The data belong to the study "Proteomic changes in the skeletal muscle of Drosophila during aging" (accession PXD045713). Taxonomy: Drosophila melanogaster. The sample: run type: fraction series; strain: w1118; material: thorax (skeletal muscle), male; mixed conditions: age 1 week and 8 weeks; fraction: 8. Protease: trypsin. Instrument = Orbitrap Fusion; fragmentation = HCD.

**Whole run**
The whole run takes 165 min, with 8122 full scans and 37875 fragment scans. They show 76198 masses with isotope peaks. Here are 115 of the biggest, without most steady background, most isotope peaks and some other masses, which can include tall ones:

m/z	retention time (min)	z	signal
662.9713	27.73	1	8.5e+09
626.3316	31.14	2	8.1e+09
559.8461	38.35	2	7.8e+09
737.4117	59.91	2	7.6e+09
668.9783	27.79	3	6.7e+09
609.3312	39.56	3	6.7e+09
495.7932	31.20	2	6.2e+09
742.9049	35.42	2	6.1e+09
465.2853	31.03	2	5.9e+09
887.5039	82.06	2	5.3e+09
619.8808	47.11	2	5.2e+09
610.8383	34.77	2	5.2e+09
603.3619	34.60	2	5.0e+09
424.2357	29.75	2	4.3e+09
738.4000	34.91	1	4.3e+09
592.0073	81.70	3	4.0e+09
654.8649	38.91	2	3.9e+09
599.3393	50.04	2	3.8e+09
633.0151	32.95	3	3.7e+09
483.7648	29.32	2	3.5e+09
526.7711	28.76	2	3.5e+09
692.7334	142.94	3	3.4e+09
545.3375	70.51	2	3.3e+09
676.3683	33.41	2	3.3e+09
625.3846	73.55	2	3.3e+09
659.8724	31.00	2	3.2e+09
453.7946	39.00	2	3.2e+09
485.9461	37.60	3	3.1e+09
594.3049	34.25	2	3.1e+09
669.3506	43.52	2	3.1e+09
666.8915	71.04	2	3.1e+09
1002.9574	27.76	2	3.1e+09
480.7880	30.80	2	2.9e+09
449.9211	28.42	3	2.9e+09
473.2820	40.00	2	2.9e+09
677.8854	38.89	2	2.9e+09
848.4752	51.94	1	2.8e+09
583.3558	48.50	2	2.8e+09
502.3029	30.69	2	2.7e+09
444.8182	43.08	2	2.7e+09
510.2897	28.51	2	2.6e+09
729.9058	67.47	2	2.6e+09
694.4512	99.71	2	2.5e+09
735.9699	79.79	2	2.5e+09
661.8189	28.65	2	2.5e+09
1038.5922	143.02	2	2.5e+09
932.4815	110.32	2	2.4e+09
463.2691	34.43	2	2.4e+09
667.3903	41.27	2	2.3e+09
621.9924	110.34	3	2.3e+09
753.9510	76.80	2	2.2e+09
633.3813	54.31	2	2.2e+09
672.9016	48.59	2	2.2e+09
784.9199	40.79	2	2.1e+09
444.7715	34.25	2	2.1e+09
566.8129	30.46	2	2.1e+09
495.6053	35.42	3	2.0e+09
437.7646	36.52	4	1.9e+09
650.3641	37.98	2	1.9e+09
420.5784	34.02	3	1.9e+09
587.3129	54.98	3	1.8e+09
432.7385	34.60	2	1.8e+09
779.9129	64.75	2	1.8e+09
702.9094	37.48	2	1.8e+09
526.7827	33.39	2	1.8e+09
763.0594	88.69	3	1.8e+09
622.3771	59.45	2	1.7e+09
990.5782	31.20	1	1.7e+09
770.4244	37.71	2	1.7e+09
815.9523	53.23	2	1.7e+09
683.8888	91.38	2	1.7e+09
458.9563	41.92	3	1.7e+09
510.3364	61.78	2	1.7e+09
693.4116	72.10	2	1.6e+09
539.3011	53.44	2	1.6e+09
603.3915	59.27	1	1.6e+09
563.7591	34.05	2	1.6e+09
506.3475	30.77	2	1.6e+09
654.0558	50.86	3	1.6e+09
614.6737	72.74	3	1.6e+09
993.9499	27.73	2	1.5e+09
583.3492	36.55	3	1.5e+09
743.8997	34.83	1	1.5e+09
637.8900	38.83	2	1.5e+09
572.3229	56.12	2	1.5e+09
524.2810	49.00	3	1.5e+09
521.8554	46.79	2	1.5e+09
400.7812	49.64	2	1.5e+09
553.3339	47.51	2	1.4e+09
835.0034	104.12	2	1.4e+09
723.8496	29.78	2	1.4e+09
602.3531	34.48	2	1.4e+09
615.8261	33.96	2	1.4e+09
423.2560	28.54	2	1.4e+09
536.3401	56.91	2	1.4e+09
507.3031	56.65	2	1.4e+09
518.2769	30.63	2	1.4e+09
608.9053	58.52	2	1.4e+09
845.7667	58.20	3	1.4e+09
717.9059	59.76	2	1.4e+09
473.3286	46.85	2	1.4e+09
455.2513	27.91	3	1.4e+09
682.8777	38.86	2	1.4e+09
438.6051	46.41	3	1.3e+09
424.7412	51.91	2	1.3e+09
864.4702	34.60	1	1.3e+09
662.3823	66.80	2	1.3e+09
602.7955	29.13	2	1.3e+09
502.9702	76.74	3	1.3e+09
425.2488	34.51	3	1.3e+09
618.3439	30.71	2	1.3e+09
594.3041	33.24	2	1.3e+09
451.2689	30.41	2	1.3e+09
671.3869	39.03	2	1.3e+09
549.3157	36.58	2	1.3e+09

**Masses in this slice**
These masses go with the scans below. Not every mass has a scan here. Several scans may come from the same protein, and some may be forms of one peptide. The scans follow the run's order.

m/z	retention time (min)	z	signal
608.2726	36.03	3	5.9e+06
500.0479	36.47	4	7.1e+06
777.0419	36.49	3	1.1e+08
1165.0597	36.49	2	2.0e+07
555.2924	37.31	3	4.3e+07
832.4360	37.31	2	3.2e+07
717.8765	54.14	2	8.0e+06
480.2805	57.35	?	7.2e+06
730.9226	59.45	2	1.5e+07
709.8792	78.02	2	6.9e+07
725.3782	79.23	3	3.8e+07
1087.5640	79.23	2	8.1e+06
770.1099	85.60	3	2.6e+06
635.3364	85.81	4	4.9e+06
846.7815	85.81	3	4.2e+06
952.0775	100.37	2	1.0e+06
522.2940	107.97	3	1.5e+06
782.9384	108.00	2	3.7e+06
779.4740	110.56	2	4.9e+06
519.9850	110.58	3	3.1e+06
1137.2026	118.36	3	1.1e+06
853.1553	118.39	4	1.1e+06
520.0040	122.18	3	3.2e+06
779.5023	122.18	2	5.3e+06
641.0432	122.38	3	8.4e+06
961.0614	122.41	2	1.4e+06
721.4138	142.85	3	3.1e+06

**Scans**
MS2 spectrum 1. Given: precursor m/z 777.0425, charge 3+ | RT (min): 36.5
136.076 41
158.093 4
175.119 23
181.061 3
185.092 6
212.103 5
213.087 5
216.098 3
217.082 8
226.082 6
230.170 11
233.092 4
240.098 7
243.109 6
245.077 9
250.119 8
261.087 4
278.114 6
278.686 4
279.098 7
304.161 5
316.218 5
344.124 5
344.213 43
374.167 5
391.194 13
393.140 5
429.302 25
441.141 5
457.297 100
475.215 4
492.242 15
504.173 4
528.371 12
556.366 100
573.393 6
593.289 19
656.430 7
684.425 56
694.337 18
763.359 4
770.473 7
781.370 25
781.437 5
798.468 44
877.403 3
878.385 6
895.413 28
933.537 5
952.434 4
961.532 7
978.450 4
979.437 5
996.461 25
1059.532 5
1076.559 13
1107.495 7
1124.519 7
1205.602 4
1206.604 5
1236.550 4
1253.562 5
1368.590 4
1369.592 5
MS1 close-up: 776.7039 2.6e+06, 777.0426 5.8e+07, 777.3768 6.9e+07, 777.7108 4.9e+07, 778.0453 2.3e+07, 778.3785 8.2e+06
Leading candidate: (tmt)-NLVQNYDEQTNSTTTSER - 99%
Fragment assignments: 136.076 [immonium Y]; 158.093 [y1-17]; 175.119 [y1]; 216.098 [internal-TN]; 217.082 [internal-SE]; 230.170 [whole tag]; 243.109 [internal-QN]; 245.077 [internal-DE]; 250.119 [internal-NY-28]; 278.114 [internal-NY]; 279.098 [internal-YD]; 304.161 [y2]; 316.218 [a1]; 344.213 [b1]; 374.167 [y3-17]; 391.194 [y3]; 393.140 [internal-NYD]; 429.302 [a2]; 457.297 [b2]; 475.215 [y4-17]; 492.242 [y4]; 528.371 [a3]; 556.366 [b3]; 593.289 [y5]; 656.430 [a4]; 684.425 [b4]; 694.337 [y6]; 763.359 [y7-18]; 770.473 [a5]; 781.370 [y7]; 781.437 [b5-17]; 798.468 [b5]; 877.403 [y8-18]; 878.385 [y8-17]; 895.413 [y8]; 933.537 [a6]; 961.532 [b6]; 978.450 [y9-18]; 979.437 [y9-17]; 996.461 [y9]; 1059.532 [b7-17]; 1076.559 [b7]; 1107.495 [y10-17]; 1124.519 [y10]; 1205.602 [b8]; 1206.604 [b8 M+1]; 1253.562 [y11]; 1368.590 [y12]; 1369.592 [y12 M+1]

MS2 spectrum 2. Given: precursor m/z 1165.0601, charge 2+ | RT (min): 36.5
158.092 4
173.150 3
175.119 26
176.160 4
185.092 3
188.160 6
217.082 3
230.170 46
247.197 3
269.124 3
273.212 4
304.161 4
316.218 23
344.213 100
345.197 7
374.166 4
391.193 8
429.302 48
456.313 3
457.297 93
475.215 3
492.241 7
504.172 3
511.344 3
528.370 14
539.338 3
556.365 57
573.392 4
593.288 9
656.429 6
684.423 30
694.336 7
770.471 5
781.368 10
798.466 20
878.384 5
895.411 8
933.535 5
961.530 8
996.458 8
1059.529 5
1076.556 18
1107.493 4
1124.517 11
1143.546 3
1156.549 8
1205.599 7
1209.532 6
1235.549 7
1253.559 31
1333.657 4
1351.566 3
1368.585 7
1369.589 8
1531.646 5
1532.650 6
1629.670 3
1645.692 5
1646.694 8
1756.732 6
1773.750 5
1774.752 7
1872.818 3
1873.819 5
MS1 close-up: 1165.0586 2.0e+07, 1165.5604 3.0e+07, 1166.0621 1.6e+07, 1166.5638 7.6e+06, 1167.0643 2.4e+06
Same neutral mass as scan 1, at another charge and at about the same time. The peaks in common include scan 1's y5, y6, y7, y8, y9, y10, y11 and y12.
Leading candidate: (tmt)-NLVQNYDEQTNSTTTSER - 99%
Fragment assignments: 158.092 [y1-17]; 175.119 [y1]; 217.082 [internal-SE]; 230.170 [whole tag]; 304.161 [y2]; 316.218 [a1]; 344.213 [b1]; 374.166 [y3-17]; 391.193 [y3]; 429.302 [a2]; 457.297 [b2]; 475.215 [y4-17]; 492.241 [y4]; 528.370 [a3]; 539.338 [b3-17]; 556.365 [b3]; 593.288 [y5]; 656.429 [a4]; 684.423 [b4]; 694.336 [y6]; 770.471 [a5]; 781.368 [y7]; 798.466 [b5]; 878.384 [y8-17]; 895.411 [y8]; 933.535 [a6]; 961.530 [b6]; 996.458 [y9]; 1059.529 [b7-17]; 1076.556 [b7]; 1107.493 [y10-17]; 1124.517 [y10]; 1156.549 [p-17^2+]; 1205.599 [b8]; 1235.549 [y11-18]; 1253.559 [y11]; 1333.657 [b9]; 1351.566 [y12-17]; 1368.585 [y12]; 1369.589 [y12 M+1]; 1531.646 [y13]; 1532.650 [y13 M+1]; 1645.692 [y14]; 1646.694 [y14 M+1]; 1756.732 [y15-17]; 1773.750 [y15]; 1774.752 [y15 M+1]; 1872.818 [y16]; 1873.819 [y16 M+1]

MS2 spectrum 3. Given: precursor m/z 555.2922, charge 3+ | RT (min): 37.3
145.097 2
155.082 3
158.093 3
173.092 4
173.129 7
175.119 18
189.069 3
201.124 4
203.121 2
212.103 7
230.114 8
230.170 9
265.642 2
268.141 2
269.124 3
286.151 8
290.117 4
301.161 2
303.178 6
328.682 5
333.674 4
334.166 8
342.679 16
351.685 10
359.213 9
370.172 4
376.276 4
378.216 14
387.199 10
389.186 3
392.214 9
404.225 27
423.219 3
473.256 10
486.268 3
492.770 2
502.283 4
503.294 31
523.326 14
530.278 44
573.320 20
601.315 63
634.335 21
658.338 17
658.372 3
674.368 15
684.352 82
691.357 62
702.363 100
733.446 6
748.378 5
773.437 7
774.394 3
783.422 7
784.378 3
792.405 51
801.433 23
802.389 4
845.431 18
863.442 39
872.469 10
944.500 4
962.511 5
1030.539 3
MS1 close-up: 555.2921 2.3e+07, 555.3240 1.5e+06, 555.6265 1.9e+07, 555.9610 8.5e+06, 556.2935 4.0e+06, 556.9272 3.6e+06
Leading candidate: (tmt)-ENGATVATGMVTQR - 99%
Fragment assignments: 145.097 [internal-AT-28]; 155.082 [internal-AT-18]; 158.093 [y1-17]; 173.092 [internal-AT]; 173.129 [internal-TV-28]; 175.119 [y1]; 189.069 [internal-GM]; 201.124 [internal-TV]; 212.103 [internal-TQ-18]; 230.114 [internal-TQ]; 230.170 [whole tag]; 286.151 [y2-17]; 290.117 [internal-TGM]; 303.178 [y2]; 359.213 [b1]; 387.199 [y3-17]; 389.186 [internal-TGMV]; 404.225 [y3]; 423.219 [y8-18^2+]; 473.256 [b2]; 486.268 [y4-17]; 502.283 [a3]; 503.294 [y4]; 530.278 [b3]; 573.320 [a4]; 601.315 [b4]; 634.335 [y5]; 674.368 [a5]; 684.352 [b5-18]; 691.357 [y6]; 702.363 [b5]; 773.437 [a6]; 774.394 [y7-18]; 783.422 [b6-18]; 792.405 [y7]; 801.433 [b6]; 845.431 [y8-18]; 863.442 [y8]; 872.469 [b7]; 944.500 [y9-18]; 962.511 [y9]; 1030.539 [b9]

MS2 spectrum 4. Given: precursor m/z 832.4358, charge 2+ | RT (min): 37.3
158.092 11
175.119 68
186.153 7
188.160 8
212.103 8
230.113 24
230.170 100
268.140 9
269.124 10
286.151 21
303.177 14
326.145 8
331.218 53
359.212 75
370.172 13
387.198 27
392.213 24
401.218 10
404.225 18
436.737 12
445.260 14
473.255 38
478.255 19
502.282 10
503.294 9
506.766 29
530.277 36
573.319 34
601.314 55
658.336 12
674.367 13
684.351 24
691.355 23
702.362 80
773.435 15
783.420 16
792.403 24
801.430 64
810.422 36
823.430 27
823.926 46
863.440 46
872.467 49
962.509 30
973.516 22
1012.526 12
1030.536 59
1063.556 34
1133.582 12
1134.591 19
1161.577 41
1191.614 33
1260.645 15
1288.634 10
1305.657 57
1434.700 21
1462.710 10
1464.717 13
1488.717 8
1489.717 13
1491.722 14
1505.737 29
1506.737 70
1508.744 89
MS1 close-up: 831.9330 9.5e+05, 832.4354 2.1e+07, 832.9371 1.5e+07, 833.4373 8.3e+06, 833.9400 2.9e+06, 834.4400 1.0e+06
The same neutral mass as scan 3, in a different charge state and at about the same time. Recurring here: scan 3's y1, y2, y3, y4, y6, y7, y8 and y9.
Leading candidate: (tmt)-ENGATVATGMVTQR - 99%
Fragment assignments: 158.092 [y1-17]; 175.119 [y1]; 212.103 [internal-TQ-18]; 230.113 [internal-TQ]; 230.170 [whole tag]; 286.151 [y2-17]; 303.177 [y2]; 331.218 [a1]; 359.212 [b1]; 387.198 [y3-17]; 404.225 [y3]; 445.260 [a2]; 473.255 [b2]; 502.282 [a3]; 503.294 [y4]; 530.277 [b3]; 573.319 [a4]; 601.314 [b4]; 674.367 [a5]; 684.351 [b5-18]; 691.355 [y6]; 702.362 [b5]; 773.435 [a6]; 783.420 [b6-18]; 792.403 [y7]; 801.430 [b6]; 823.430 [p-18^2+]; 823.926 [p-17^2+]; 863.440 [y8]; 872.467 [b7]; 962.509 [y9]; 973.516 [b8]; 1012.526 [b9-18]; 1030.536 [b9]; 1063.556 [y10]; 1133.582 [a10]; 1134.591 [y11]; 1161.577 [b10]; 1191.614 [y12]; 1260.645 [b11]; 1288.634 [y13-17]; 1305.657 [y13]

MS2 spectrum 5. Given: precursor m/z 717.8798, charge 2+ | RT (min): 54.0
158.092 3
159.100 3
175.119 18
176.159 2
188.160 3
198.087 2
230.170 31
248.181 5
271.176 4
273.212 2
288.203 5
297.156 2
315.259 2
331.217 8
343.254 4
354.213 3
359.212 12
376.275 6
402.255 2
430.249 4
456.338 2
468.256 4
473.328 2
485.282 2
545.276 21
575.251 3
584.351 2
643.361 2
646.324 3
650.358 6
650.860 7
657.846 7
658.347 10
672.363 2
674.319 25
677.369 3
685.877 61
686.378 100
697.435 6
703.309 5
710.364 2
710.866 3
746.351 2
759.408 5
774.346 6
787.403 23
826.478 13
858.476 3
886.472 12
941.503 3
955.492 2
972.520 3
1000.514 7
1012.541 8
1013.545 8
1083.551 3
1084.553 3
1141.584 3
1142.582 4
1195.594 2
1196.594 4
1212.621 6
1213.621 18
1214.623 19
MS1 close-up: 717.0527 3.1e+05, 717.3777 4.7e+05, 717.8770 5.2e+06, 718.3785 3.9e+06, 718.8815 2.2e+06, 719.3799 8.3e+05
Leading candidate: (tmt)-EADEIVNM(ox)IR - 99%
Fragment assignments: 158.092 [y1-17]; 175.119 [y1]; 230.170 [whole tag]; 271.176 [y2-17]; 288.203 [y2]; 331.217 [a1]; 359.212 [b1]; 402.255 [a2]; 430.249 [b2]; 485.282 [y4-64]; 545.276 [b3]; 584.351 [y5-64]; 646.324 [a4]; 674.319 [b4]; 685.877 [p-64^2+]; 686.378 [p-64^2+ M+1]; 697.435 [y6-64]; 759.408 [a5]; 787.403 [b5]; 826.478 [y7-64]; 858.476 [a6]; 886.472 [b6]; 941.503 [y8-64]; 972.520 [a7]; 1000.514 [b7]; 1012.541 [y9-64]; 1013.545 [y9-64 M+1]; 1083.551 [b8-64]; 1084.553 [b8-64 M+1]

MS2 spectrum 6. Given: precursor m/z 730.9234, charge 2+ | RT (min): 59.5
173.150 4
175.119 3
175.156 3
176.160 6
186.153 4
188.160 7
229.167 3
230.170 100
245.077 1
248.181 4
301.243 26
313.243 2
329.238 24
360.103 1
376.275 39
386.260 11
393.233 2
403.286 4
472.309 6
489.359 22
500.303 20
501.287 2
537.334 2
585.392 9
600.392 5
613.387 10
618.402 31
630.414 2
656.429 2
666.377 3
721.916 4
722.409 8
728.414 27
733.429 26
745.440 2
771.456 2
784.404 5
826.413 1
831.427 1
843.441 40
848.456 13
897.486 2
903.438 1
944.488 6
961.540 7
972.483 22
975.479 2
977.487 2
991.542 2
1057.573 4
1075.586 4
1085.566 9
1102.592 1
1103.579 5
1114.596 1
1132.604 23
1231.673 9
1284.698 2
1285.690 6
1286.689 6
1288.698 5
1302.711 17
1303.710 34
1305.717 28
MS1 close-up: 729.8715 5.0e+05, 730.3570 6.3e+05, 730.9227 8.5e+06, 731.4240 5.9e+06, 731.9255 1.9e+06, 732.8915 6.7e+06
Leading candidate: (tmt)-VGNLDDELK(tmt) - 99%
Fragment assignments: 230.170 [whole tag]; 245.077 [internal-DE]; 301.243 [a1]; 329.238 [b1]; 360.103 [internal-DDE]; 376.275 [y1]; 386.260 [b2]; 472.309 [a3]; 489.359 [y2]; 500.303 [b3]; 585.392 [a4]; 600.392 [y3-18]; 613.387 [b4]; 618.402 [y3]; 721.916 [p-18^2+]; 722.409 [p-17^2+]; 728.414 [b5]; 733.429 [y4]; 826.413 [b6-17]; 831.427 [y5-17]; 843.441 [b6]; 848.456 [y5]; 944.488 [a7]; 961.540 [y6]; 972.483 [b7]; 1057.573 [y7-18]; 1075.586 [y7]; 1085.566 [b8]; 1114.596 [y8-18]; 1132.604 [y8]

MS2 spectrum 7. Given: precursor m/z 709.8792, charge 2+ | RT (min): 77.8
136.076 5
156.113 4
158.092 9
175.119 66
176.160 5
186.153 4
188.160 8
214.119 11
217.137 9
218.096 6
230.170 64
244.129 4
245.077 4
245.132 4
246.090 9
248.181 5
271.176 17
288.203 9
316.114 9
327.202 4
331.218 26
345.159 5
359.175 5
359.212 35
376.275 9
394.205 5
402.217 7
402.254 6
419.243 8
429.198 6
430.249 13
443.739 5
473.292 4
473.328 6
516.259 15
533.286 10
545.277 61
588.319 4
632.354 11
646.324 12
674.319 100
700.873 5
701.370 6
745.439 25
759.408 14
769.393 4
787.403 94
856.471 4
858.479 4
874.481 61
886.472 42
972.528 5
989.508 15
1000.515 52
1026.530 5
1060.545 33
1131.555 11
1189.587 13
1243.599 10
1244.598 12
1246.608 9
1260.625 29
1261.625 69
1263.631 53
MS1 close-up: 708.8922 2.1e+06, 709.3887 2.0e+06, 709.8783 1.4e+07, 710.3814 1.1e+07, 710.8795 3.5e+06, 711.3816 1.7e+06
Against scan 5, this peptide measures about 16.00 Da lighter. Recurring here: that scan's b2, b3, b4, b5, b6, b7, y1 and y2.
Leading candidate: (tmt)-EADEIVNMIR - 99%
Fragment assignments: 158.092 [y1-17]; 175.119 [y1]; 214.119 [internal-VN]; 217.137 [internal-MI-28]; 218.096 [internal-NM-28]; 230.170 [whole tag]; 245.077 [internal-DE]; 245.132 [internal-MI]; 246.090 [internal-NM]; 271.176 [y2-17]; 288.203 [y2]; 316.114 [internal-ADE]; 327.202 [internal-IVN]; 331.218 [a1]; 345.159 [internal-VNM]; 359.175 [internal-NMI]; 359.212 [b1]; 402.217 [y3-17]; 402.254 [a2]; 419.243 [y3]; 429.198 [internal-ADEI]; 430.249 [b2]; 516.259 [y4-17]; 533.286 [y4]; 545.277 [b3]; 632.354 [y5]; 646.324 [a4]; 674.319 [b4]; 700.873 [p-18^2+]; 701.370 [p-17^2+]; 745.439 [y6]; 759.408 [a5]; 769.393 [b5-18]; 787.403 [b5]; 856.471 [y7-18]; 858.479 [a6]; 874.481 [y7]; 886.472 [b6]; 989.508 [y8]; 1000.515 [b7]; 1060.545 [y9]; 1131.555 [b8]

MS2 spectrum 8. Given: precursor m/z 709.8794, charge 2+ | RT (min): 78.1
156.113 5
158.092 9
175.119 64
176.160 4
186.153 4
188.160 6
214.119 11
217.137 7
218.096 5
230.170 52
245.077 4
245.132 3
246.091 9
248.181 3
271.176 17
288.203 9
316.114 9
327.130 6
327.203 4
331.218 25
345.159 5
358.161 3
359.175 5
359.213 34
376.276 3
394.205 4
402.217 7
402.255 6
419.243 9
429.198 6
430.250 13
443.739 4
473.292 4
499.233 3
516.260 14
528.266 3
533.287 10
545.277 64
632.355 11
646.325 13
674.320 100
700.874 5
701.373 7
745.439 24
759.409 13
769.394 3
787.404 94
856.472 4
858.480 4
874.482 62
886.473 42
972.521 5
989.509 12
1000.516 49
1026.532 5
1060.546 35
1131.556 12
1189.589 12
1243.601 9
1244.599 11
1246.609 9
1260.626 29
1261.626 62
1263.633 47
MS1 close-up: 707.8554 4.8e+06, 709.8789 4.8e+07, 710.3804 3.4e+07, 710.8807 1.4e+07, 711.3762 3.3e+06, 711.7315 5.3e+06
The same precursor as scan 7 and at about the same time. Recurring here: scan 7's y2, y3, y4, y5, y6, y7, y8 and y9.
Leading candidate: (tmt)-EADEIVNMIR - 99%
Fragment assignments: 158.092 [y1-17]; 175.119 [y1]; 214.119 [internal-VN]; 217.137 [internal-MI-28]; 218.096 [internal-NM-28]; 230.170 [whole tag]; 245.077 [internal-DE]; 245.132 [internal-MI]; 246.091 [internal-NM]; 271.176 [y2-17]; 288.203 [y2]; 316.114 [internal-ADE]; 327.203 [internal-IVN]; 331.218 [a1]; 345.159 [internal-VNM]; 358.161 [internal-DEI]; 359.175 [internal-NMI]; 359.213 [b1]; 402.217 [y3-17]; 402.255 [a2]; 419.243 [y3]; 429.198 [internal-ADEI]; 430.250 [b2]; 516.260 [y4-17]; 533.287 [y4]; 545.277 [b3]; 632.355 [y5]; 646.325 [a4]; 674.320 [b4]; 700.874 [p-18^2+]; 701.373 [p-18^2+ M+1]; 745.439 [y6]; 759.409 [a5]; 769.394 [b5-18]; 787.404 [b5]; 856.472 [y7-18]; 858.480 [a6]; 874.482 [y7]; 886.473 [b6]; 972.521 [a7]; 989.509 [y8]; 1000.516 [b7]; 1060.546 [y9]; 1131.556 [b8]

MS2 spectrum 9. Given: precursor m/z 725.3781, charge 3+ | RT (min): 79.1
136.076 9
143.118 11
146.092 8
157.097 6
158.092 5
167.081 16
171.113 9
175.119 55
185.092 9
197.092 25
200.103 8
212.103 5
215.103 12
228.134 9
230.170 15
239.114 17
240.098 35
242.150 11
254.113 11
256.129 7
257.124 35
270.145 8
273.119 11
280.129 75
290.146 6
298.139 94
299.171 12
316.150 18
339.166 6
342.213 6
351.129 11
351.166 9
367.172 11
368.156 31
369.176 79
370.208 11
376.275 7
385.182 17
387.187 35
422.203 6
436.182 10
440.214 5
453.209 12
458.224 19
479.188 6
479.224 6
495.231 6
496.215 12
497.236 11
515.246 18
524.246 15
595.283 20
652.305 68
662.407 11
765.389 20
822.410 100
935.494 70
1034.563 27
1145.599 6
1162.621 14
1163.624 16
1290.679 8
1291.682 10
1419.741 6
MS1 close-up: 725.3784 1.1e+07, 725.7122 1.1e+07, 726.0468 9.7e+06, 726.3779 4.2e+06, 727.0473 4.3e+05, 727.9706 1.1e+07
Leading candidate: (ac)-ATTAAGIQQQQVIGLGAAYDR - 99%
Fragment assignments: 136.076 [immonium Y]; 143.118 [internal-GI-28]; 158.092 [y1-17]; 171.113 [internal-GI]; 175.119 [y1]; 197.092 [b2-18]; 200.103 [internal-AAG]; 215.103 [b2]; 228.134 [internal-QV]; 242.150 [internal-IQ]; 254.113 [y4-17^2+]; 257.124 [internal-QQ]; 273.119 [y2-17]; 290.146 [y2]; 299.171 [internal-GIQ]; 316.150 [b3]; 369.176 [b4-18]; 370.208 [internal-IQQ]; 385.182 [internal-QQQ]; 387.187 [b4]; 436.182 [y3-17]; 440.214 [b5-18]; 453.209 [y3]; 458.224 [b5]; 497.236 [b6-18]; 515.246 [b6]; 524.246 [y4]; 595.283 [y5]; 652.305 [y6]; 765.389 [y7]; 822.410 [y8]; 935.494 [y9]; 1034.563 [y10]; 1145.599 [y11-17]; 1162.621 [y11]; 1163.624 [y11 M+1]; 1290.679 [y12]; 1291.682 [y12 M+1]

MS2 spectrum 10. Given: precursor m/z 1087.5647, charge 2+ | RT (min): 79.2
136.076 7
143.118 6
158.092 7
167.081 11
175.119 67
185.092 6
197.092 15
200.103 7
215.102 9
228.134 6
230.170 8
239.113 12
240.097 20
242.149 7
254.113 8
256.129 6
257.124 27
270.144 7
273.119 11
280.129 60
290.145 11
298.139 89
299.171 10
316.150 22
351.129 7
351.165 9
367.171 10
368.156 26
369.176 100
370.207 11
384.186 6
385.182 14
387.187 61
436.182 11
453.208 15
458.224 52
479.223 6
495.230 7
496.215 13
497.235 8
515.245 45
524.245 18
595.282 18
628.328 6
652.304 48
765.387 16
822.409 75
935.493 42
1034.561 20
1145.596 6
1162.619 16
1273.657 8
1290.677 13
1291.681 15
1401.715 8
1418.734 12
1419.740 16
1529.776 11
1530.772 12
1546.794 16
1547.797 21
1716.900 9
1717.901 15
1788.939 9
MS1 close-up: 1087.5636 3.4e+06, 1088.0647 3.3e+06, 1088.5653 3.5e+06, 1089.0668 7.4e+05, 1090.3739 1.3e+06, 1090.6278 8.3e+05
The same neutral mass as scan 9, in a different charge state and at about the same time. Shared peaks include that scan's y5, y6, y7, y8, y9, y10, y11 and y12.
Leading candidate: (ac)-ATTAAGIQQQQVIGLGAAYDR - 99%
Fragment assignments: 136.076 [immonium Y]; 158.092 [y1-17]; 175.119 [y1]; 197.092 [b2-18]; 200.103 [internal-AAG]; 215.102 [b2]; 228.134 [internal-QV]; 242.149 [internal-IQ]; 257.124 [internal-QQ]; 273.119 [y2-17]; 290.145 [y2]; 298.139 [b3-18]; 299.171 [internal-GIQ]; 316.150 [b3]; 369.176 [b4-18]; 370.207 [internal-IQQ]; 385.182 [internal-QQQ]; 387.187 [b4]; 436.182 [y3-17]; 453.208 [y3]; 458.224 [b5]; 497.235 [b6-18]; 515.245 [b6]; 524.245 [y4]; 595.282 [y5]; 628.328 [b7]; 652.304 [y6]; 765.387 [y7]; 822.409 [y8]; 935.493 [y9]; 1034.561 [y10]; 1145.596 [y11-17]; 1162.619 [y11]; 1273.657 [y12-17]; 1290.677 [y12]; 1291.681 [y12 M+1]; 1401.715 [y13-17]; 1418.734 [y13]; 1419.740 [y13 M+1]; 1529.776 [y14-17]; 1530.772 [y14-17 M+1]; 1546.794 [y14]; 1547.797 [y14 M+1]; 1716.900 [y16]; 1717.901 [y16 M+1]

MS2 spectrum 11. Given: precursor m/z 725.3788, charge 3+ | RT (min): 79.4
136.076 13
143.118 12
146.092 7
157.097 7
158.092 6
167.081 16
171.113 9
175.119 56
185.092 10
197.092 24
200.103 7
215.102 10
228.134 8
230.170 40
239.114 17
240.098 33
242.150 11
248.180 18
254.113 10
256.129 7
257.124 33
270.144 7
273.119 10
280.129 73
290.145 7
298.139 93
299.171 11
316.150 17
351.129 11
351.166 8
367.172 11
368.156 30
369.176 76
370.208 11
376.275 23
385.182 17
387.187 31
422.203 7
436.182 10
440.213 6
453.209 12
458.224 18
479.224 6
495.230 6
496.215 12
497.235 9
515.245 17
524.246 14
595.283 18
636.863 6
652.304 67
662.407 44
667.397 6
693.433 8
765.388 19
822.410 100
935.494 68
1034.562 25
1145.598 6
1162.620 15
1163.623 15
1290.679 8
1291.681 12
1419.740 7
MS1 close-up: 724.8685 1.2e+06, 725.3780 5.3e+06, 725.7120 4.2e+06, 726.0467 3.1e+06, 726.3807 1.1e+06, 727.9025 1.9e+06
Same neutral mass as scan 10, at another charge and at about the same time. The peaks in common include scan 10's y5, y6, y7, y8, y9, y10, y11 and y12.
Leading candidate: (ac)-ATTAAGIQQQQVIGLGAAYDR - 99%
Fragment assignments: 136.076 [immonium Y]; 143.118 [internal-GI-28]; 158.092 [y1-17]; 171.113 [internal-GI]; 175.119 [y1]; 197.092 [b2-18]; 200.103 [internal-AAG]; 215.102 [b2]; 228.134 [internal-QV]; 242.150 [internal-IQ]; 254.113 [y4-17^2+]; 257.124 [internal-QQ]; 273.119 [y2-17]; 290.145 [y2]; 298.139 [b3-18]; 299.171 [internal-GIQ]; 316.150 [b3]; 369.176 [b4-18]; 370.208 [internal-IQQ]; 385.182 [internal-QQQ]; 387.187 [b4]; 436.182 [y3-17]; 440.213 [b5-18]; 453.209 [y3]; 458.224 [b5]; 497.235 [b6-18]; 515.245 [b6]; 524.246 [y4]; 595.283 [y5]; 652.304 [y6]; 765.388 [y7]; 822.410 [y8]; 935.494 [y9]; 1034.562 [y10]; 1145.598 [y11-17]; 1162.620 [y11]; 1163.623 [y11 M+1]; 1290.679 [y12]; 1291.681 [y12 M+1]

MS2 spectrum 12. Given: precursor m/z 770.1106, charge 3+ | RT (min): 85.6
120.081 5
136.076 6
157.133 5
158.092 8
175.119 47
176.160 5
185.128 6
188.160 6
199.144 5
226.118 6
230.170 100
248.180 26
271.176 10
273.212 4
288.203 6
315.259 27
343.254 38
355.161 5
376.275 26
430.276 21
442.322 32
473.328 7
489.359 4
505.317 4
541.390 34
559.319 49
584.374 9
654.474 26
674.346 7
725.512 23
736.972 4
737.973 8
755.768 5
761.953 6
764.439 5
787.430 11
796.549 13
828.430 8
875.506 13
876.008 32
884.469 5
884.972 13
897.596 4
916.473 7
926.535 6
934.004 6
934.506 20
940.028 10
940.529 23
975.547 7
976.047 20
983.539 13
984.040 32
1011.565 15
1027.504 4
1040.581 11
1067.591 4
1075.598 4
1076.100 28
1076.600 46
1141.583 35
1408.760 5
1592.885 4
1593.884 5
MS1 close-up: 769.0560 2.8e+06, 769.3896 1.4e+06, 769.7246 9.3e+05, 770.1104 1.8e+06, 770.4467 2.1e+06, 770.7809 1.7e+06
Leading candidate: (tmt)-IVVLAATNRPQELDEAALR - 99%
Fragment assignments: 157.133 [internal-LA-28]; 158.092 [y1-17]; 175.119 [y1]; 185.128 [internal-LA]; 199.144 [internal-VV]; 226.118 [internal-PQ]; 230.170 [whole tag]; 271.176 [y2-17]; 288.203 [y2]; 315.259 [a1]; 343.254 [b1]; 355.161 [internal-PQE]; 430.276 [y4]; 442.322 [b2]; 541.390 [b3]; 559.319 [y5]; 584.374 [b9^2+]; 654.474 [b4]; 674.346 [y6]; 725.512 [b5]; 764.439 [p-17^3+]; 787.430 [y7]; 796.549 [b6]; 875.506 [b14^2+]; 884.469 [y16^2+]; 897.596 [b7]; 916.473 [y8]; 934.004 [y17^2+]; 940.028 [b15^2+]; 940.529 [b15^2+ M+1]; 975.547 [b16^2+]; 983.539 [y18^2+]; 1027.504 [y9-17]; 1141.583 [y10]

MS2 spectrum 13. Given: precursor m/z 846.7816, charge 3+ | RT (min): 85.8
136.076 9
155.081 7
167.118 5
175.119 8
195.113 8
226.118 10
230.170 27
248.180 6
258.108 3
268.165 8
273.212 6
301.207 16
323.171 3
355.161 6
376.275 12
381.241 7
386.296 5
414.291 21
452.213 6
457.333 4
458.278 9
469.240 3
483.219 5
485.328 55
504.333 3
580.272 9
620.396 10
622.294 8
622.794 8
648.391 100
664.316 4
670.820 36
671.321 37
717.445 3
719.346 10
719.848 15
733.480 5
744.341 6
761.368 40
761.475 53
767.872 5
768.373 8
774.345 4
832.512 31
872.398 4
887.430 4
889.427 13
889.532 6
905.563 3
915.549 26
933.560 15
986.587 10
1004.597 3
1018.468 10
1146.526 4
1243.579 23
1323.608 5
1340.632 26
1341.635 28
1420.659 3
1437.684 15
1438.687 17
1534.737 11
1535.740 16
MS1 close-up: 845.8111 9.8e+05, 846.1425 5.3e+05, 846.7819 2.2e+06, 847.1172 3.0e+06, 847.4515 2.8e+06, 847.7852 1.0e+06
Leading candidate: (tmt)-ALAYLATAPPPPQEQPGGFNNR - 99%
Fragment assignments: 136.076 [immonium Y]; 155.081 [internal-PG]; 167.118 [internal-PP-28]; 175.119 [y1]; 195.113 [internal-PP]; 226.118 [internal-PQ]; 230.170 [whole tag]; 258.108 [internal-QE]; 273.212 [a1]; 301.207 [b1]; 323.171 [internal-PPQ]; 355.161 [internal-PQE]; 386.296 [a2]; 414.291 [b2]; 452.213 [internal-PPQE]; 457.333 [a3]; 483.219 [internal-PQEQ]; 485.328 [b3]; 580.272 [internal-PPQEQ]; 620.396 [a4]; 622.294 [y11^2+]; 622.794 [y11^2+ M+1]; 648.391 [b4]; 664.316 [y6]; 670.820 [y12^2+]; 671.321 [y12^2+ M+1]; 719.346 [y13^2+]; 719.848 [y13^2+ M+1]; 733.480 [a5]; 744.341 [y7-17]; 761.368 [y7]; 761.475 [b5]; 767.872 [y14^2+]; 768.373 [y14^2+ M+1]; 832.512 [b6]; 872.398 [y8-17]; 889.427 [y8]; 905.563 [a7]; 915.549 [b7-18]; 933.560 [b7]; 986.587 [b8-18]; 1004.597 [b8]; 1018.468 [y9]; 1146.526 [y10]; 1243.579 [y11]; 1323.608 [y12-17]; 1340.632 [y12]; 1341.635 [y12 M+1]; 1420.659 [y13-17]; 1437.684 [y13]; 1438.687 [y13 M+1]; 1534.737 [y14]; 1535.740 [y14 M+1]

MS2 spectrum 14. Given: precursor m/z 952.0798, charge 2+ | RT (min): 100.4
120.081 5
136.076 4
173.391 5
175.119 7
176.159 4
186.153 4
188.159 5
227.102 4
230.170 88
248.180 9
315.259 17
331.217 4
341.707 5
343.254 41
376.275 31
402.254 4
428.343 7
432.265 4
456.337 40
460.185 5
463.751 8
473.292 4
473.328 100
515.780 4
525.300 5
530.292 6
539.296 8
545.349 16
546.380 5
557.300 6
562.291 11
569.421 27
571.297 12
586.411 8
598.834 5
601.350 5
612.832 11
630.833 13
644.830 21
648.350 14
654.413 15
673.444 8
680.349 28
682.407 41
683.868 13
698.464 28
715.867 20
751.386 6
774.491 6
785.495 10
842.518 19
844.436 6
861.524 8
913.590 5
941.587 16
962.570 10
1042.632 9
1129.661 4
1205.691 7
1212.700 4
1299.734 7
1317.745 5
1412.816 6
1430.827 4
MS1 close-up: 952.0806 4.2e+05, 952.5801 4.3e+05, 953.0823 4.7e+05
Leading candidate: (tmt)-LLLESGVTSTSLPK(tmt) - 99%
Fragment assignments: 230.170 [whole tag]; 315.259 [a1]; 343.254 [b1]; 376.275 [y1]; 428.343 [a2]; 456.337 [b2]; 473.328 [y2]; 569.421 [b3]; 586.411 [y3]; 673.444 [y4]; 698.464 [b4]; 774.491 [y5]; 785.495 [b5]; 842.518 [b6]; 861.524 [y6]; 913.590 [a7]; 941.587 [b7]; 962.570 [y7]; 1042.632 [b8]; 1129.661 [b9]; 1205.691 [y10]; 1212.700 [b10-18]; 1299.734 [b11-18]; 1317.745 [b11]; 1412.816 [b12-18]; 1430.827 [b12]

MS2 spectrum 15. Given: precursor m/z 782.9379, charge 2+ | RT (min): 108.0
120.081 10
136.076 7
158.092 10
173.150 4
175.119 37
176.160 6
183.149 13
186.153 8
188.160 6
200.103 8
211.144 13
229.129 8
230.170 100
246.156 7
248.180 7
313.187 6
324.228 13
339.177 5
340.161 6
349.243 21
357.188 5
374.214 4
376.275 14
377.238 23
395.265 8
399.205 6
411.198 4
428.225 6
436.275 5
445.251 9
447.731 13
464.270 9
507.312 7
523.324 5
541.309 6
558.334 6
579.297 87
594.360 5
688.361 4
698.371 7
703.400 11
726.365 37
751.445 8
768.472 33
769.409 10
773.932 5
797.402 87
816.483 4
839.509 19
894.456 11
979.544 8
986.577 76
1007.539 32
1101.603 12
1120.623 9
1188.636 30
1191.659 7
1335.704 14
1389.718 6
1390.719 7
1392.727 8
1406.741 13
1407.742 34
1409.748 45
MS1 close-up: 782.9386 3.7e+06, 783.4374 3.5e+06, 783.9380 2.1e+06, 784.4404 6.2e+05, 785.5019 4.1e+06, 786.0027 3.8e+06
Leading candidate: (tmt)-FSDFAPILAQAR - 99%
Fragment assignments: 120.081 [immonium F]; 158.092 [y1-17]; 175.119 [y1]; 183.149 [internal-PI-28]; 200.103 [internal-AQ]; 211.144 [internal-PI]; 229.129 [y2-17]; 230.170 [whole tag]; 246.156 [y2]; 313.187 [internal-LAQ]; 324.228 [internal-PIL]; 349.243 [a1]; 357.188 [y3-17]; 374.214 [y3]; 377.238 [b1]; 395.265 [internal-APIL]; 428.225 [y4-17]; 436.275 [a2]; 445.251 [y4]; 464.270 [b2]; 523.324 [internal-PILAQ]; 541.309 [y5-17]; 558.334 [y5]; 579.297 [b3]; 594.360 [internal-PILAQA]; 698.371 [a4]; 726.365 [b4]; 751.445 [y7-17]; 768.472 [y7]; 769.409 [a5]; 773.932 [p-18^2+]; 797.402 [b5]; 839.509 [y8]; 894.456 [b6]; 979.544 [a7]; 986.577 [y9]; 1007.539 [b7]; 1101.603 [y10]; 1120.623 [b8]; 1188.636 [y11]; 1191.659 [b9]

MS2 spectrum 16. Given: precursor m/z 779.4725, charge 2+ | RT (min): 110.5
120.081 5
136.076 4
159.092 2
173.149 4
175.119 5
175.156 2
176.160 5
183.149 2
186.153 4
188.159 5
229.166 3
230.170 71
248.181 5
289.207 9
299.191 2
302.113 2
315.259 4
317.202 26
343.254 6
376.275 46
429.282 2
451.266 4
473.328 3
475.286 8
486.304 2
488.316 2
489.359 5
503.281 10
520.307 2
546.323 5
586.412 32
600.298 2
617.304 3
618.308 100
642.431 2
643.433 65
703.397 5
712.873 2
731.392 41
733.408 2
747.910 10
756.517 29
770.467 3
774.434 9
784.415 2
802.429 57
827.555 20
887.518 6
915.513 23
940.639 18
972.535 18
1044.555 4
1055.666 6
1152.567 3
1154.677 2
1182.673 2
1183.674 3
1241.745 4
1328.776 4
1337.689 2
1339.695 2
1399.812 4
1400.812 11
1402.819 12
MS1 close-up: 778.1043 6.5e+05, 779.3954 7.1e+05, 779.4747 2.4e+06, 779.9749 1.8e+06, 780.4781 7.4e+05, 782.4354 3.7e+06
Leading candidate: (tmt)-SWDLALGPLK(tmt) - 99%
Fragment assignments: 159.092 [immonium W]; 230.170 [whole tag]; 289.207 [a1]; 302.113 [internal-WD]; 317.202 [b1]; 376.275 [y1]; 475.286 [a2]; 489.359 [y2]; 503.281 [b2]; 586.412 [y3]; 600.298 [b3-18]; 618.308 [b3]; 643.433 [y4]; 703.397 [a4]; 731.392 [b4]; 756.517 [y5]; 770.467 [p-18^2+]; 774.434 [a5]; 784.415 [b5-18]; 802.429 [b5]; 827.555 [y6]; 887.518 [a6]; 915.513 [b6]; 940.639 [y7]; 972.535 [b7]; 1055.666 [y8]; 1154.677 [a9]; 1182.673 [b9]; 1183.674 [b9 M+1]; 1241.745 [y9]

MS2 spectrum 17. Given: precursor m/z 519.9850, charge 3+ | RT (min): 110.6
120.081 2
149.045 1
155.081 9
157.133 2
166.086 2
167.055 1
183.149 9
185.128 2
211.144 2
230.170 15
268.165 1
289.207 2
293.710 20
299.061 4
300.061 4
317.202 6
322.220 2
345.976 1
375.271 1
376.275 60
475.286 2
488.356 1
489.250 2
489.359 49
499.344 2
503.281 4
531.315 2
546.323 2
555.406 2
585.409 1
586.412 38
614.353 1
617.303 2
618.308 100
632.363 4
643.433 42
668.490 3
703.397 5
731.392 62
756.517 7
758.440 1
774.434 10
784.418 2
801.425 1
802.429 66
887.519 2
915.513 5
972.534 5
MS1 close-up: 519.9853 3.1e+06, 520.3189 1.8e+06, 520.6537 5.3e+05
Same neutral mass as scan 16, in a different charge state and at about the same time. Recurring here: that scan's b5, b6, b7, y1, y2, y3, y4 and y5.
Leading candidate: (tmt)-SWDLALGPLK(tmt) - 99%
Fragment assignments: 155.081 [internal-GP]; 157.133 [internal-LA-28]; 183.149 [internal-PL-28]; 185.128 [internal-LA]; 211.144 [internal-PL]; 230.170 [whole tag]; 268.165 [internal-LGP]; 289.207 [a1]; 293.710 [y3^2+]; 317.202 [b1]; 322.220 [y4^2+]; 376.275 [y1]; 475.286 [a2]; 489.359 [y2]; 503.281 [b2]; 586.412 [y3]; 618.308 [b3]; 643.433 [y4]; 703.397 [a4]; 731.392 [b4]; 756.517 [y5]; 774.434 [a5]; 784.418 [b5-18]; 802.429 [b5]; 887.519 [a6]; 915.513 [b6]; 972.534 [b7]

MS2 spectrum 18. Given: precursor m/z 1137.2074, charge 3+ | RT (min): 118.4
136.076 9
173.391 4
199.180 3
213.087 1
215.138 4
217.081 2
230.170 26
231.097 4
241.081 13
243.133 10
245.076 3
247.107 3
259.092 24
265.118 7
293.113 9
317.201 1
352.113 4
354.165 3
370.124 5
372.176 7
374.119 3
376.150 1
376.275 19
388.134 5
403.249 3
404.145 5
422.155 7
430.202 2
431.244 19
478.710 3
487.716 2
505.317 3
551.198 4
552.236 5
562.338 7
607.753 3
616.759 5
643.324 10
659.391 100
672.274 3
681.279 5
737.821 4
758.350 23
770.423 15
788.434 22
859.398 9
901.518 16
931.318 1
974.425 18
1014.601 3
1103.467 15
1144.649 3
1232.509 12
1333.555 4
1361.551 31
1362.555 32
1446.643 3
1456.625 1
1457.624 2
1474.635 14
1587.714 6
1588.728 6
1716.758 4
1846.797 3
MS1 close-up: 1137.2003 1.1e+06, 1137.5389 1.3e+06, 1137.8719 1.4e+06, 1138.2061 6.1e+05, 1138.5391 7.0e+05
Leading candidate: (tmt)-SNPDDTDEEEIIEEYEEEIIEPGEK(tmt) - 99%
Fragment assignments: 136.076 [immonium Y]; 213.087 [internal-PD]; 215.138 [internal-EI-28]; 217.081 [internal-DT]; 230.170 [whole tag]; 231.097 [internal-EE-28]; 241.081 [internal-EE-18]; 243.133 [internal-EI]; 245.076 [internal-DE]; 259.092 [internal-EE]; 265.118 [internal-EY-28]; 293.113 [internal-EY]; 317.201 [b1]; 354.165 [internal-EEI-18]; 370.124 [internal-EEE-18]; 372.176 [internal-EEI]; 374.119 [internal-DEE]; 376.275 [y1]; 388.134 [internal-EEE]; 403.249 [a2]; 404.145 [internal-EEY-18]; 422.155 [internal-EEY]; 431.244 [b2]; 505.317 [y2]; 551.198 [internal-EEYE]; 562.338 [y3]; 643.324 [b4]; 659.391 [y4]; 758.350 [b5]; 770.423 [y5-18]; 788.434 [y5]; 859.398 [b6]; 901.518 [y6]; 974.425 [b7]; 1014.601 [y7]; 1103.467 [b8]; 1232.509 [b9]; 1333.555 [a10]; 1361.551 [b10]; 1362.555 [b10 M+1]; 1446.643 [a11]; 1456.625 [b11-18]; 1457.624 [b11-18 M+1]; 1474.635 [b11]; 1587.714 [b12]; 1588.728 [b12 M+1]; 1716.758 [b13]

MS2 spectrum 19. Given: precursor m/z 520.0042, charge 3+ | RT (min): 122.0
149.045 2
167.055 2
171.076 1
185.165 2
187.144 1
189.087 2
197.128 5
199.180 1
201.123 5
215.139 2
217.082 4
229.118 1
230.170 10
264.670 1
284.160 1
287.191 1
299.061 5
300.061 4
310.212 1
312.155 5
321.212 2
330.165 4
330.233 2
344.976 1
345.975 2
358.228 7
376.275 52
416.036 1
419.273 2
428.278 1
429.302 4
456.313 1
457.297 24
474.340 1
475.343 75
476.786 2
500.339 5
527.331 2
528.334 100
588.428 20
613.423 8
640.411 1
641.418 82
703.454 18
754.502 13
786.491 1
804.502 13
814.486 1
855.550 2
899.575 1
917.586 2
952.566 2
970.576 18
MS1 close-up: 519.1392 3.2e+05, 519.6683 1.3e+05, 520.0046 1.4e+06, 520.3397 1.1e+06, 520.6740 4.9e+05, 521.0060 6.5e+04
Leading candidate: (tmt)-GAVAILTDIVK(tmt) - 99%
Fragment assignments: 187.144 [internal-LT-28]; 189.087 [internal-TD-28]; 197.128 [internal-LT-18]; 201.123 [internal-DI-28]; 215.139 [internal-LT]; 217.082 [internal-TD]; 229.118 [internal-DI]; 230.170 [whole tag]; 287.191 [b1]; 312.155 [internal-LTD-18]; 330.165 [internal-LTD]; 330.233 [a2]; 358.228 [b2]; 376.275 [y1]; 429.302 [a3]; 457.297 [b3]; 475.343 [y2]; 500.339 [a4]; 528.334 [b4]; 588.428 [y3]; 613.423 [a5]; 641.418 [b5]; 703.454 [y4]; 754.502 [b6]; 786.491 [y5-18]; 804.502 [y5]; 855.550 [b7]; 899.575 [y6-18]; 917.586 [y6]; 952.566 [b8-18]; 970.576 [b8]

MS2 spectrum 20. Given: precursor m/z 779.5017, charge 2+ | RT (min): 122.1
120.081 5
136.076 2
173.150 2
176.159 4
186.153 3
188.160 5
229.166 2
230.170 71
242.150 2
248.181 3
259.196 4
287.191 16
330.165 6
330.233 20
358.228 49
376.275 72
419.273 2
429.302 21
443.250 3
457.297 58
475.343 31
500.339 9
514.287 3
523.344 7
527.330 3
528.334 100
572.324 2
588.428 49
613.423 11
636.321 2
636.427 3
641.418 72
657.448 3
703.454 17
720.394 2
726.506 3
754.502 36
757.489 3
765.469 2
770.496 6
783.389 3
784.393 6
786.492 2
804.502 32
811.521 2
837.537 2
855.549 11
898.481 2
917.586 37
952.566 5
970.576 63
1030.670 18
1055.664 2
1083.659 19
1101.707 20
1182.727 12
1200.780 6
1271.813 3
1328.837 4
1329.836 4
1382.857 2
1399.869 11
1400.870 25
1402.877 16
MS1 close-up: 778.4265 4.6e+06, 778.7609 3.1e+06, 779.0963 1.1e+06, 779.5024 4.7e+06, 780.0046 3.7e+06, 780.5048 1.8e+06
The same neutral mass as scan 19, in a different charge state and at about the same time. Recurring here: scan 19's b7, b8, y1, y2, y3, y4, y5 and y6.
Leading candidate: (tmt)-GAVAILTDIVK(tmt) - 99%
Fragment assignments: 230.170 [whole tag]; 242.150 [internal-AVA]; 259.196 [a1]; 287.191 [b1]; 330.165 [internal-LTD]; 330.233 [a2]; 358.228 [b2]; 376.275 [y1]; 429.302 [a3]; 443.250 [internal-ILTD]; 457.297 [b3]; 475.343 [y2]; 500.339 [a4]; 528.334 [b4]; 588.428 [y3]; 613.423 [a5]; 641.418 [b5]; 703.454 [y4]; 726.506 [a6]; 754.502 [b6]; 770.496 [p-18^2+]; 786.492 [y5-18]; 804.502 [y5]; 837.537 [b7-18]; 855.549 [b7]; 917.586 [y6]; 952.566 [b8-18]; 970.576 [b8]; 1030.670 [y7]; 1055.664 [a9]; 1083.659 [b9]; 1101.707 [y8]; 1182.727 [b10]; 1200.780 [y9]; 1271.813 [y10]
Further peaks fit a co-eluting peptide: (tmt)-M(ox)SATFIGNSTAIQELFK(tmt) (3+), giving 523.344 [y2]; 636.321 [b4]; 636.427 [y3]; 765.469 [y4]; 783.389 [b5]

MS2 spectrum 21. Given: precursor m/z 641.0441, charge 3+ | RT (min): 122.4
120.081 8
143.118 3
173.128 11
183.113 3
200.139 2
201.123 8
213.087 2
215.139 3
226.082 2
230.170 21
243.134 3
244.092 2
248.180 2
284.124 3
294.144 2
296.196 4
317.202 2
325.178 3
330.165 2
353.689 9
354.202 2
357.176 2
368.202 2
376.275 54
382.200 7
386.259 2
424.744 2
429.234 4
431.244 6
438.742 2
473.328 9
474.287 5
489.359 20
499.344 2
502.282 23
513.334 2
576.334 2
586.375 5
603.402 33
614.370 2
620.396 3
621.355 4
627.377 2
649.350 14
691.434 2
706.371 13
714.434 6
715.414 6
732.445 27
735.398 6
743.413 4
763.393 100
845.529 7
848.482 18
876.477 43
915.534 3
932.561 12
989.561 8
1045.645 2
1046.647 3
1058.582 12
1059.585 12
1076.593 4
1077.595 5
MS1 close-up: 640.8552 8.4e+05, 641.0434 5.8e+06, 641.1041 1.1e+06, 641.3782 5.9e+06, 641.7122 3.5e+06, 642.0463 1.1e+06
Leading candidate: (tmt)-SNAFGGILSLENLK(tmt) - 99%
Fragment assignments: 120.081 [immonium F]; 173.128 [internal-LS-28]; 183.113 [internal-LS-18]; 201.123 [internal-LS]; 215.139 [internal-LE-28]; 226.082 [internal-EN-18]; 230.170 [whole tag]; 243.134 [internal-LE]; 244.092 [internal-EN]; 317.202 [b1]; 330.165 [internal-SLE]; 357.176 [internal-LEN]; 376.275 [y1]; 431.244 [b2]; 474.287 [a3]; 489.359 [y2]; 502.282 [b3]; 586.375 [y3-17]; 603.402 [y3]; 621.355 [a4]; 649.350 [b4]; 706.371 [b5]; 714.434 [y4-18]; 715.414 [y4-17]; 732.445 [y4]; 735.398 [a6]; 763.393 [b6]; 845.529 [y5]; 848.482 [a7]; 876.477 [b7]; 915.534 [y6-17]; 932.561 [y6]; 989.561 [b8]; 1045.645 [y7]; 1058.582 [b9-18]; 1059.585 [b9-18 M+1]; 1076.593 [b9]; 1077.595 [b9 M+1]

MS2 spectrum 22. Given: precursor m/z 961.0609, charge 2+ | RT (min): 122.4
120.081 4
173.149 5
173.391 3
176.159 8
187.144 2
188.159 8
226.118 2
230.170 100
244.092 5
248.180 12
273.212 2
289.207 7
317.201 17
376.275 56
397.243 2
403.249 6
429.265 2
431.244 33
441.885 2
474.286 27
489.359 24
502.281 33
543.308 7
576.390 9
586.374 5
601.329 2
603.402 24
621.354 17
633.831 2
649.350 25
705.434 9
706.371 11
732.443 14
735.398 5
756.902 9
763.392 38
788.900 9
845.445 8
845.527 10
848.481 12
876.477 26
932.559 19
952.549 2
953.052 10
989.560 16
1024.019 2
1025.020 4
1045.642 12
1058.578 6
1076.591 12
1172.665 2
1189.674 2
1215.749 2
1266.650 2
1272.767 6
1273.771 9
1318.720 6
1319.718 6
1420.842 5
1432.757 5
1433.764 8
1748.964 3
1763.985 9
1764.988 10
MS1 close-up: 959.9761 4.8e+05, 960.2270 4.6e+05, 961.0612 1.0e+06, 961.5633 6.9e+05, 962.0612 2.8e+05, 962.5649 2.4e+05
Same neutral mass as scan 21, at another charge and at about the same time. Shared peaks include that scan's b9, y1, y2, y3, y4, y5, y6 and y7.
Leading candidate: (tmt)-SNAFGGILSLENLK(tmt) - 99%
Fragment assignments: 120.081 [immonium F]; 230.170 [whole tag]; 244.092 [internal-EN]; 289.207 [a1]; 317.201 [b1]; 376.275 [y1]; 403.249 [a2]; 431.244 [b2]; 474.286 [a3]; 489.359 [y2]; 502.281 [b3]; 586.374 [y3-17]; 603.402 [y3]; 621.354 [a4]; 649.350 [b4]; 706.371 [b5]; 732.443 [y4]; 735.398 [a6]; 763.392 [b6]; 845.527 [y5]; 848.481 [a7]; 876.477 [b7]; 932.559 [y6]; 952.549 [p-17^2+]; 989.560 [b8]; 1045.642 [y7]; 1058.578 [b9-18]; 1076.591 [b9]; 1189.674 [b10]; 1215.749 [y9]; 1272.767 [y10]; 1273.771 [y10 M+1]; 1318.720 [b11]; 1319.718 [b11 M+1]; 1432.757 [b12]; 1433.764 [b12 M+1]

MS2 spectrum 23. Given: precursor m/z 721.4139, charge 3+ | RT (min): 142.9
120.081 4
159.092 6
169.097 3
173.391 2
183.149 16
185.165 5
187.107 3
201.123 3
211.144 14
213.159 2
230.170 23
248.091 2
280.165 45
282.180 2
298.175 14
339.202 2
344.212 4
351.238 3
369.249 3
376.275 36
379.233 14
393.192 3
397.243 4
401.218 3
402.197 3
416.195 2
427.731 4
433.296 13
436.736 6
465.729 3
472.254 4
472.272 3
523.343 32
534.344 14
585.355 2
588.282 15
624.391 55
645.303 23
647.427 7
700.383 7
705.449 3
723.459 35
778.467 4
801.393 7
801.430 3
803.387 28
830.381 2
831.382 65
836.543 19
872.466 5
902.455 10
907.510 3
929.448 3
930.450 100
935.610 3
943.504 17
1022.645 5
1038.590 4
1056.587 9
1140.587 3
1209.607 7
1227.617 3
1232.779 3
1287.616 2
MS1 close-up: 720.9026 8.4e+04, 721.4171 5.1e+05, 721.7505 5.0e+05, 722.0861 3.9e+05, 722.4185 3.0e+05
Leading candidate: (tmt)-NEDGWVPLSVLVTFK(tmt) - 99%
Fragment assignments: 120.081 [immonium F]; 159.092 [immonium W]; 169.097 [internal-SV-18]; 183.149 [internal-PL-28]; 185.165 [internal-VL-28]; 187.107 [internal-SV]; 201.123 [internal-LS]; 211.144 [internal-PL]; 213.159 [internal-VL]; 230.170 [whole tag]; 280.165 [internal-PLS-18]; 298.175 [internal-PLS]; 344.212 [b1]; 376.275 [y1]; 397.243 [internal-VPLS]; 523.343 [y2]; 588.282 [b3]; 624.391 [y3]; 645.303 [b4]; 705.449 [y4-18]; 723.459 [y4]; 803.387 [a5]; 831.382 [b5]; 836.543 [y5]; 902.455 [a6]; 930.450 [b6]; 935.610 [y6]; 1022.645 [y7]; 1140.587 [b8]; 1209.607 [b9-18]; 1227.617 [b9]; 1232.779 [y9]

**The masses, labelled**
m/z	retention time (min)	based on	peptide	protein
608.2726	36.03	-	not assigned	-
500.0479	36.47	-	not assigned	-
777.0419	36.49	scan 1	(tmt)-NLVQNYDEQTNSTTTSER	Uncharacterized protein, isoform B (A0A0B4LH29)
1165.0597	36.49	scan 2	(tmt)-NLVQNYDEQTNSTTTSER	Uncharacterized protein, isoform B (A0A0B4LH29)
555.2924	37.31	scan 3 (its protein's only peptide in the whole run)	(tmt)-ENGATVATGMVTQR	mEFTu2 (rests on one peptide)
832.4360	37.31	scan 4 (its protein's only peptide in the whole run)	(tmt)-ENGATVATGMVTQR	mEFTu2 (rests on one peptide)
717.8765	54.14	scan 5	(tmt)-EADEIVNM(ox)IR	Pripl4
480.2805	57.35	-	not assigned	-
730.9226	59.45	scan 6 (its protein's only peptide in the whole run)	(tmt)-VGNLDDELK(tmt)	RE03681p (Q6AWL1) (rests on one peptide)
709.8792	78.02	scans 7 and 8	(tmt)-EADEIVNMIR	Pripl4
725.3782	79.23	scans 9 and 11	(ac)-ATTAAGIQQQQVIGLGAAYDR	Pripl4
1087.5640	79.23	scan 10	(ac)-ATTAAGIQQQQVIGLGAAYDR	Pripl4
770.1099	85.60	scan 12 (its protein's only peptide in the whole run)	(tmt)-IVVLAATNRPQELDEAALR	spas (rests on one peptide)
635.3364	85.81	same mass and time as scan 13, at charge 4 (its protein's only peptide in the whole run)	(tmt)-ALAYLATAPPPPQEQPGGFNNR	Cpr49Aa (rests on one peptide)
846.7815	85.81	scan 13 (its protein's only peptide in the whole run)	(tmt)-ALAYLATAPPPPQEQPGGFNNR	Cpr49Aa (rests on one peptide)
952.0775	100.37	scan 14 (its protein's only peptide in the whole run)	(tmt)-LLLESGVTSTSLPK(tmt)	psidin (rests on one peptide)
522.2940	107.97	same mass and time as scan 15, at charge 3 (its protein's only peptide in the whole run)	(tmt)-FSDFAPILAQAR	Ada (rests on one peptide)
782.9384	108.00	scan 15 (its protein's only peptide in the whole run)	(tmt)-FSDFAPILAQAR	Ada (rests on one peptide)
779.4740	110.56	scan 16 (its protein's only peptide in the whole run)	(tmt)-SWDLALGPLK(tmt)	EMC4 (rests on one peptide)
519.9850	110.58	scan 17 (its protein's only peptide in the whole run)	(tmt)-SWDLALGPLK(tmt)	EMC4 (rests on one peptide)
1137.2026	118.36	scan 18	(tmt)-SNPDDTDEEEIIEEYEEEIIEPGEK(tmt)	Uncharacterized protein, isoform B (A0A0B4LH29)
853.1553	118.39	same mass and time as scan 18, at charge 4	(tmt)-SNPDDTDEEEIIEEYEEEIIEPGEK(tmt)	Uncharacterized protein, isoform B (A0A0B4LH29)
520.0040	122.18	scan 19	(tmt)-GAVAILTDIVK(tmt)	Ufd4
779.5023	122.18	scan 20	(tmt)-GAVAILTDIVK(tmt)	Ufd4
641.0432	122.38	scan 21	(tmt)-SNAFGGILSLENLK(tmt)	Ufd4
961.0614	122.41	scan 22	(tmt)-SNAFGGILSLENLK(tmt)	Ufd4
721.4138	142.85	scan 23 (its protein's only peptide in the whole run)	(tmt)-NEDGWVPLSVLVTFK(tmt)	La (rests on one peptide)

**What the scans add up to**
- Scans 1, 2 and 18: 2 peptides of Uncharacterized protein, isoform B (CG9480, A0A0B4LH29). These scans cover residues 172-189 and 378-402 of its 440 residues.
- Scans 5, 7, 8, 9, 10 and 11: 2 peptides of Uncharacterized protein, isoform C (Pripl4, Q9VYM7). These scans cover residues 298-318 and 339-348 of its 465 residues.
- Scans 19, 20, 21 and 22: 2 peptides of E3 ubiquitin-protein ligase Ufd4 (Ufd4, Q9VL06). These scans cover residues 906-916 and 2456-2469 of its 2727 residues.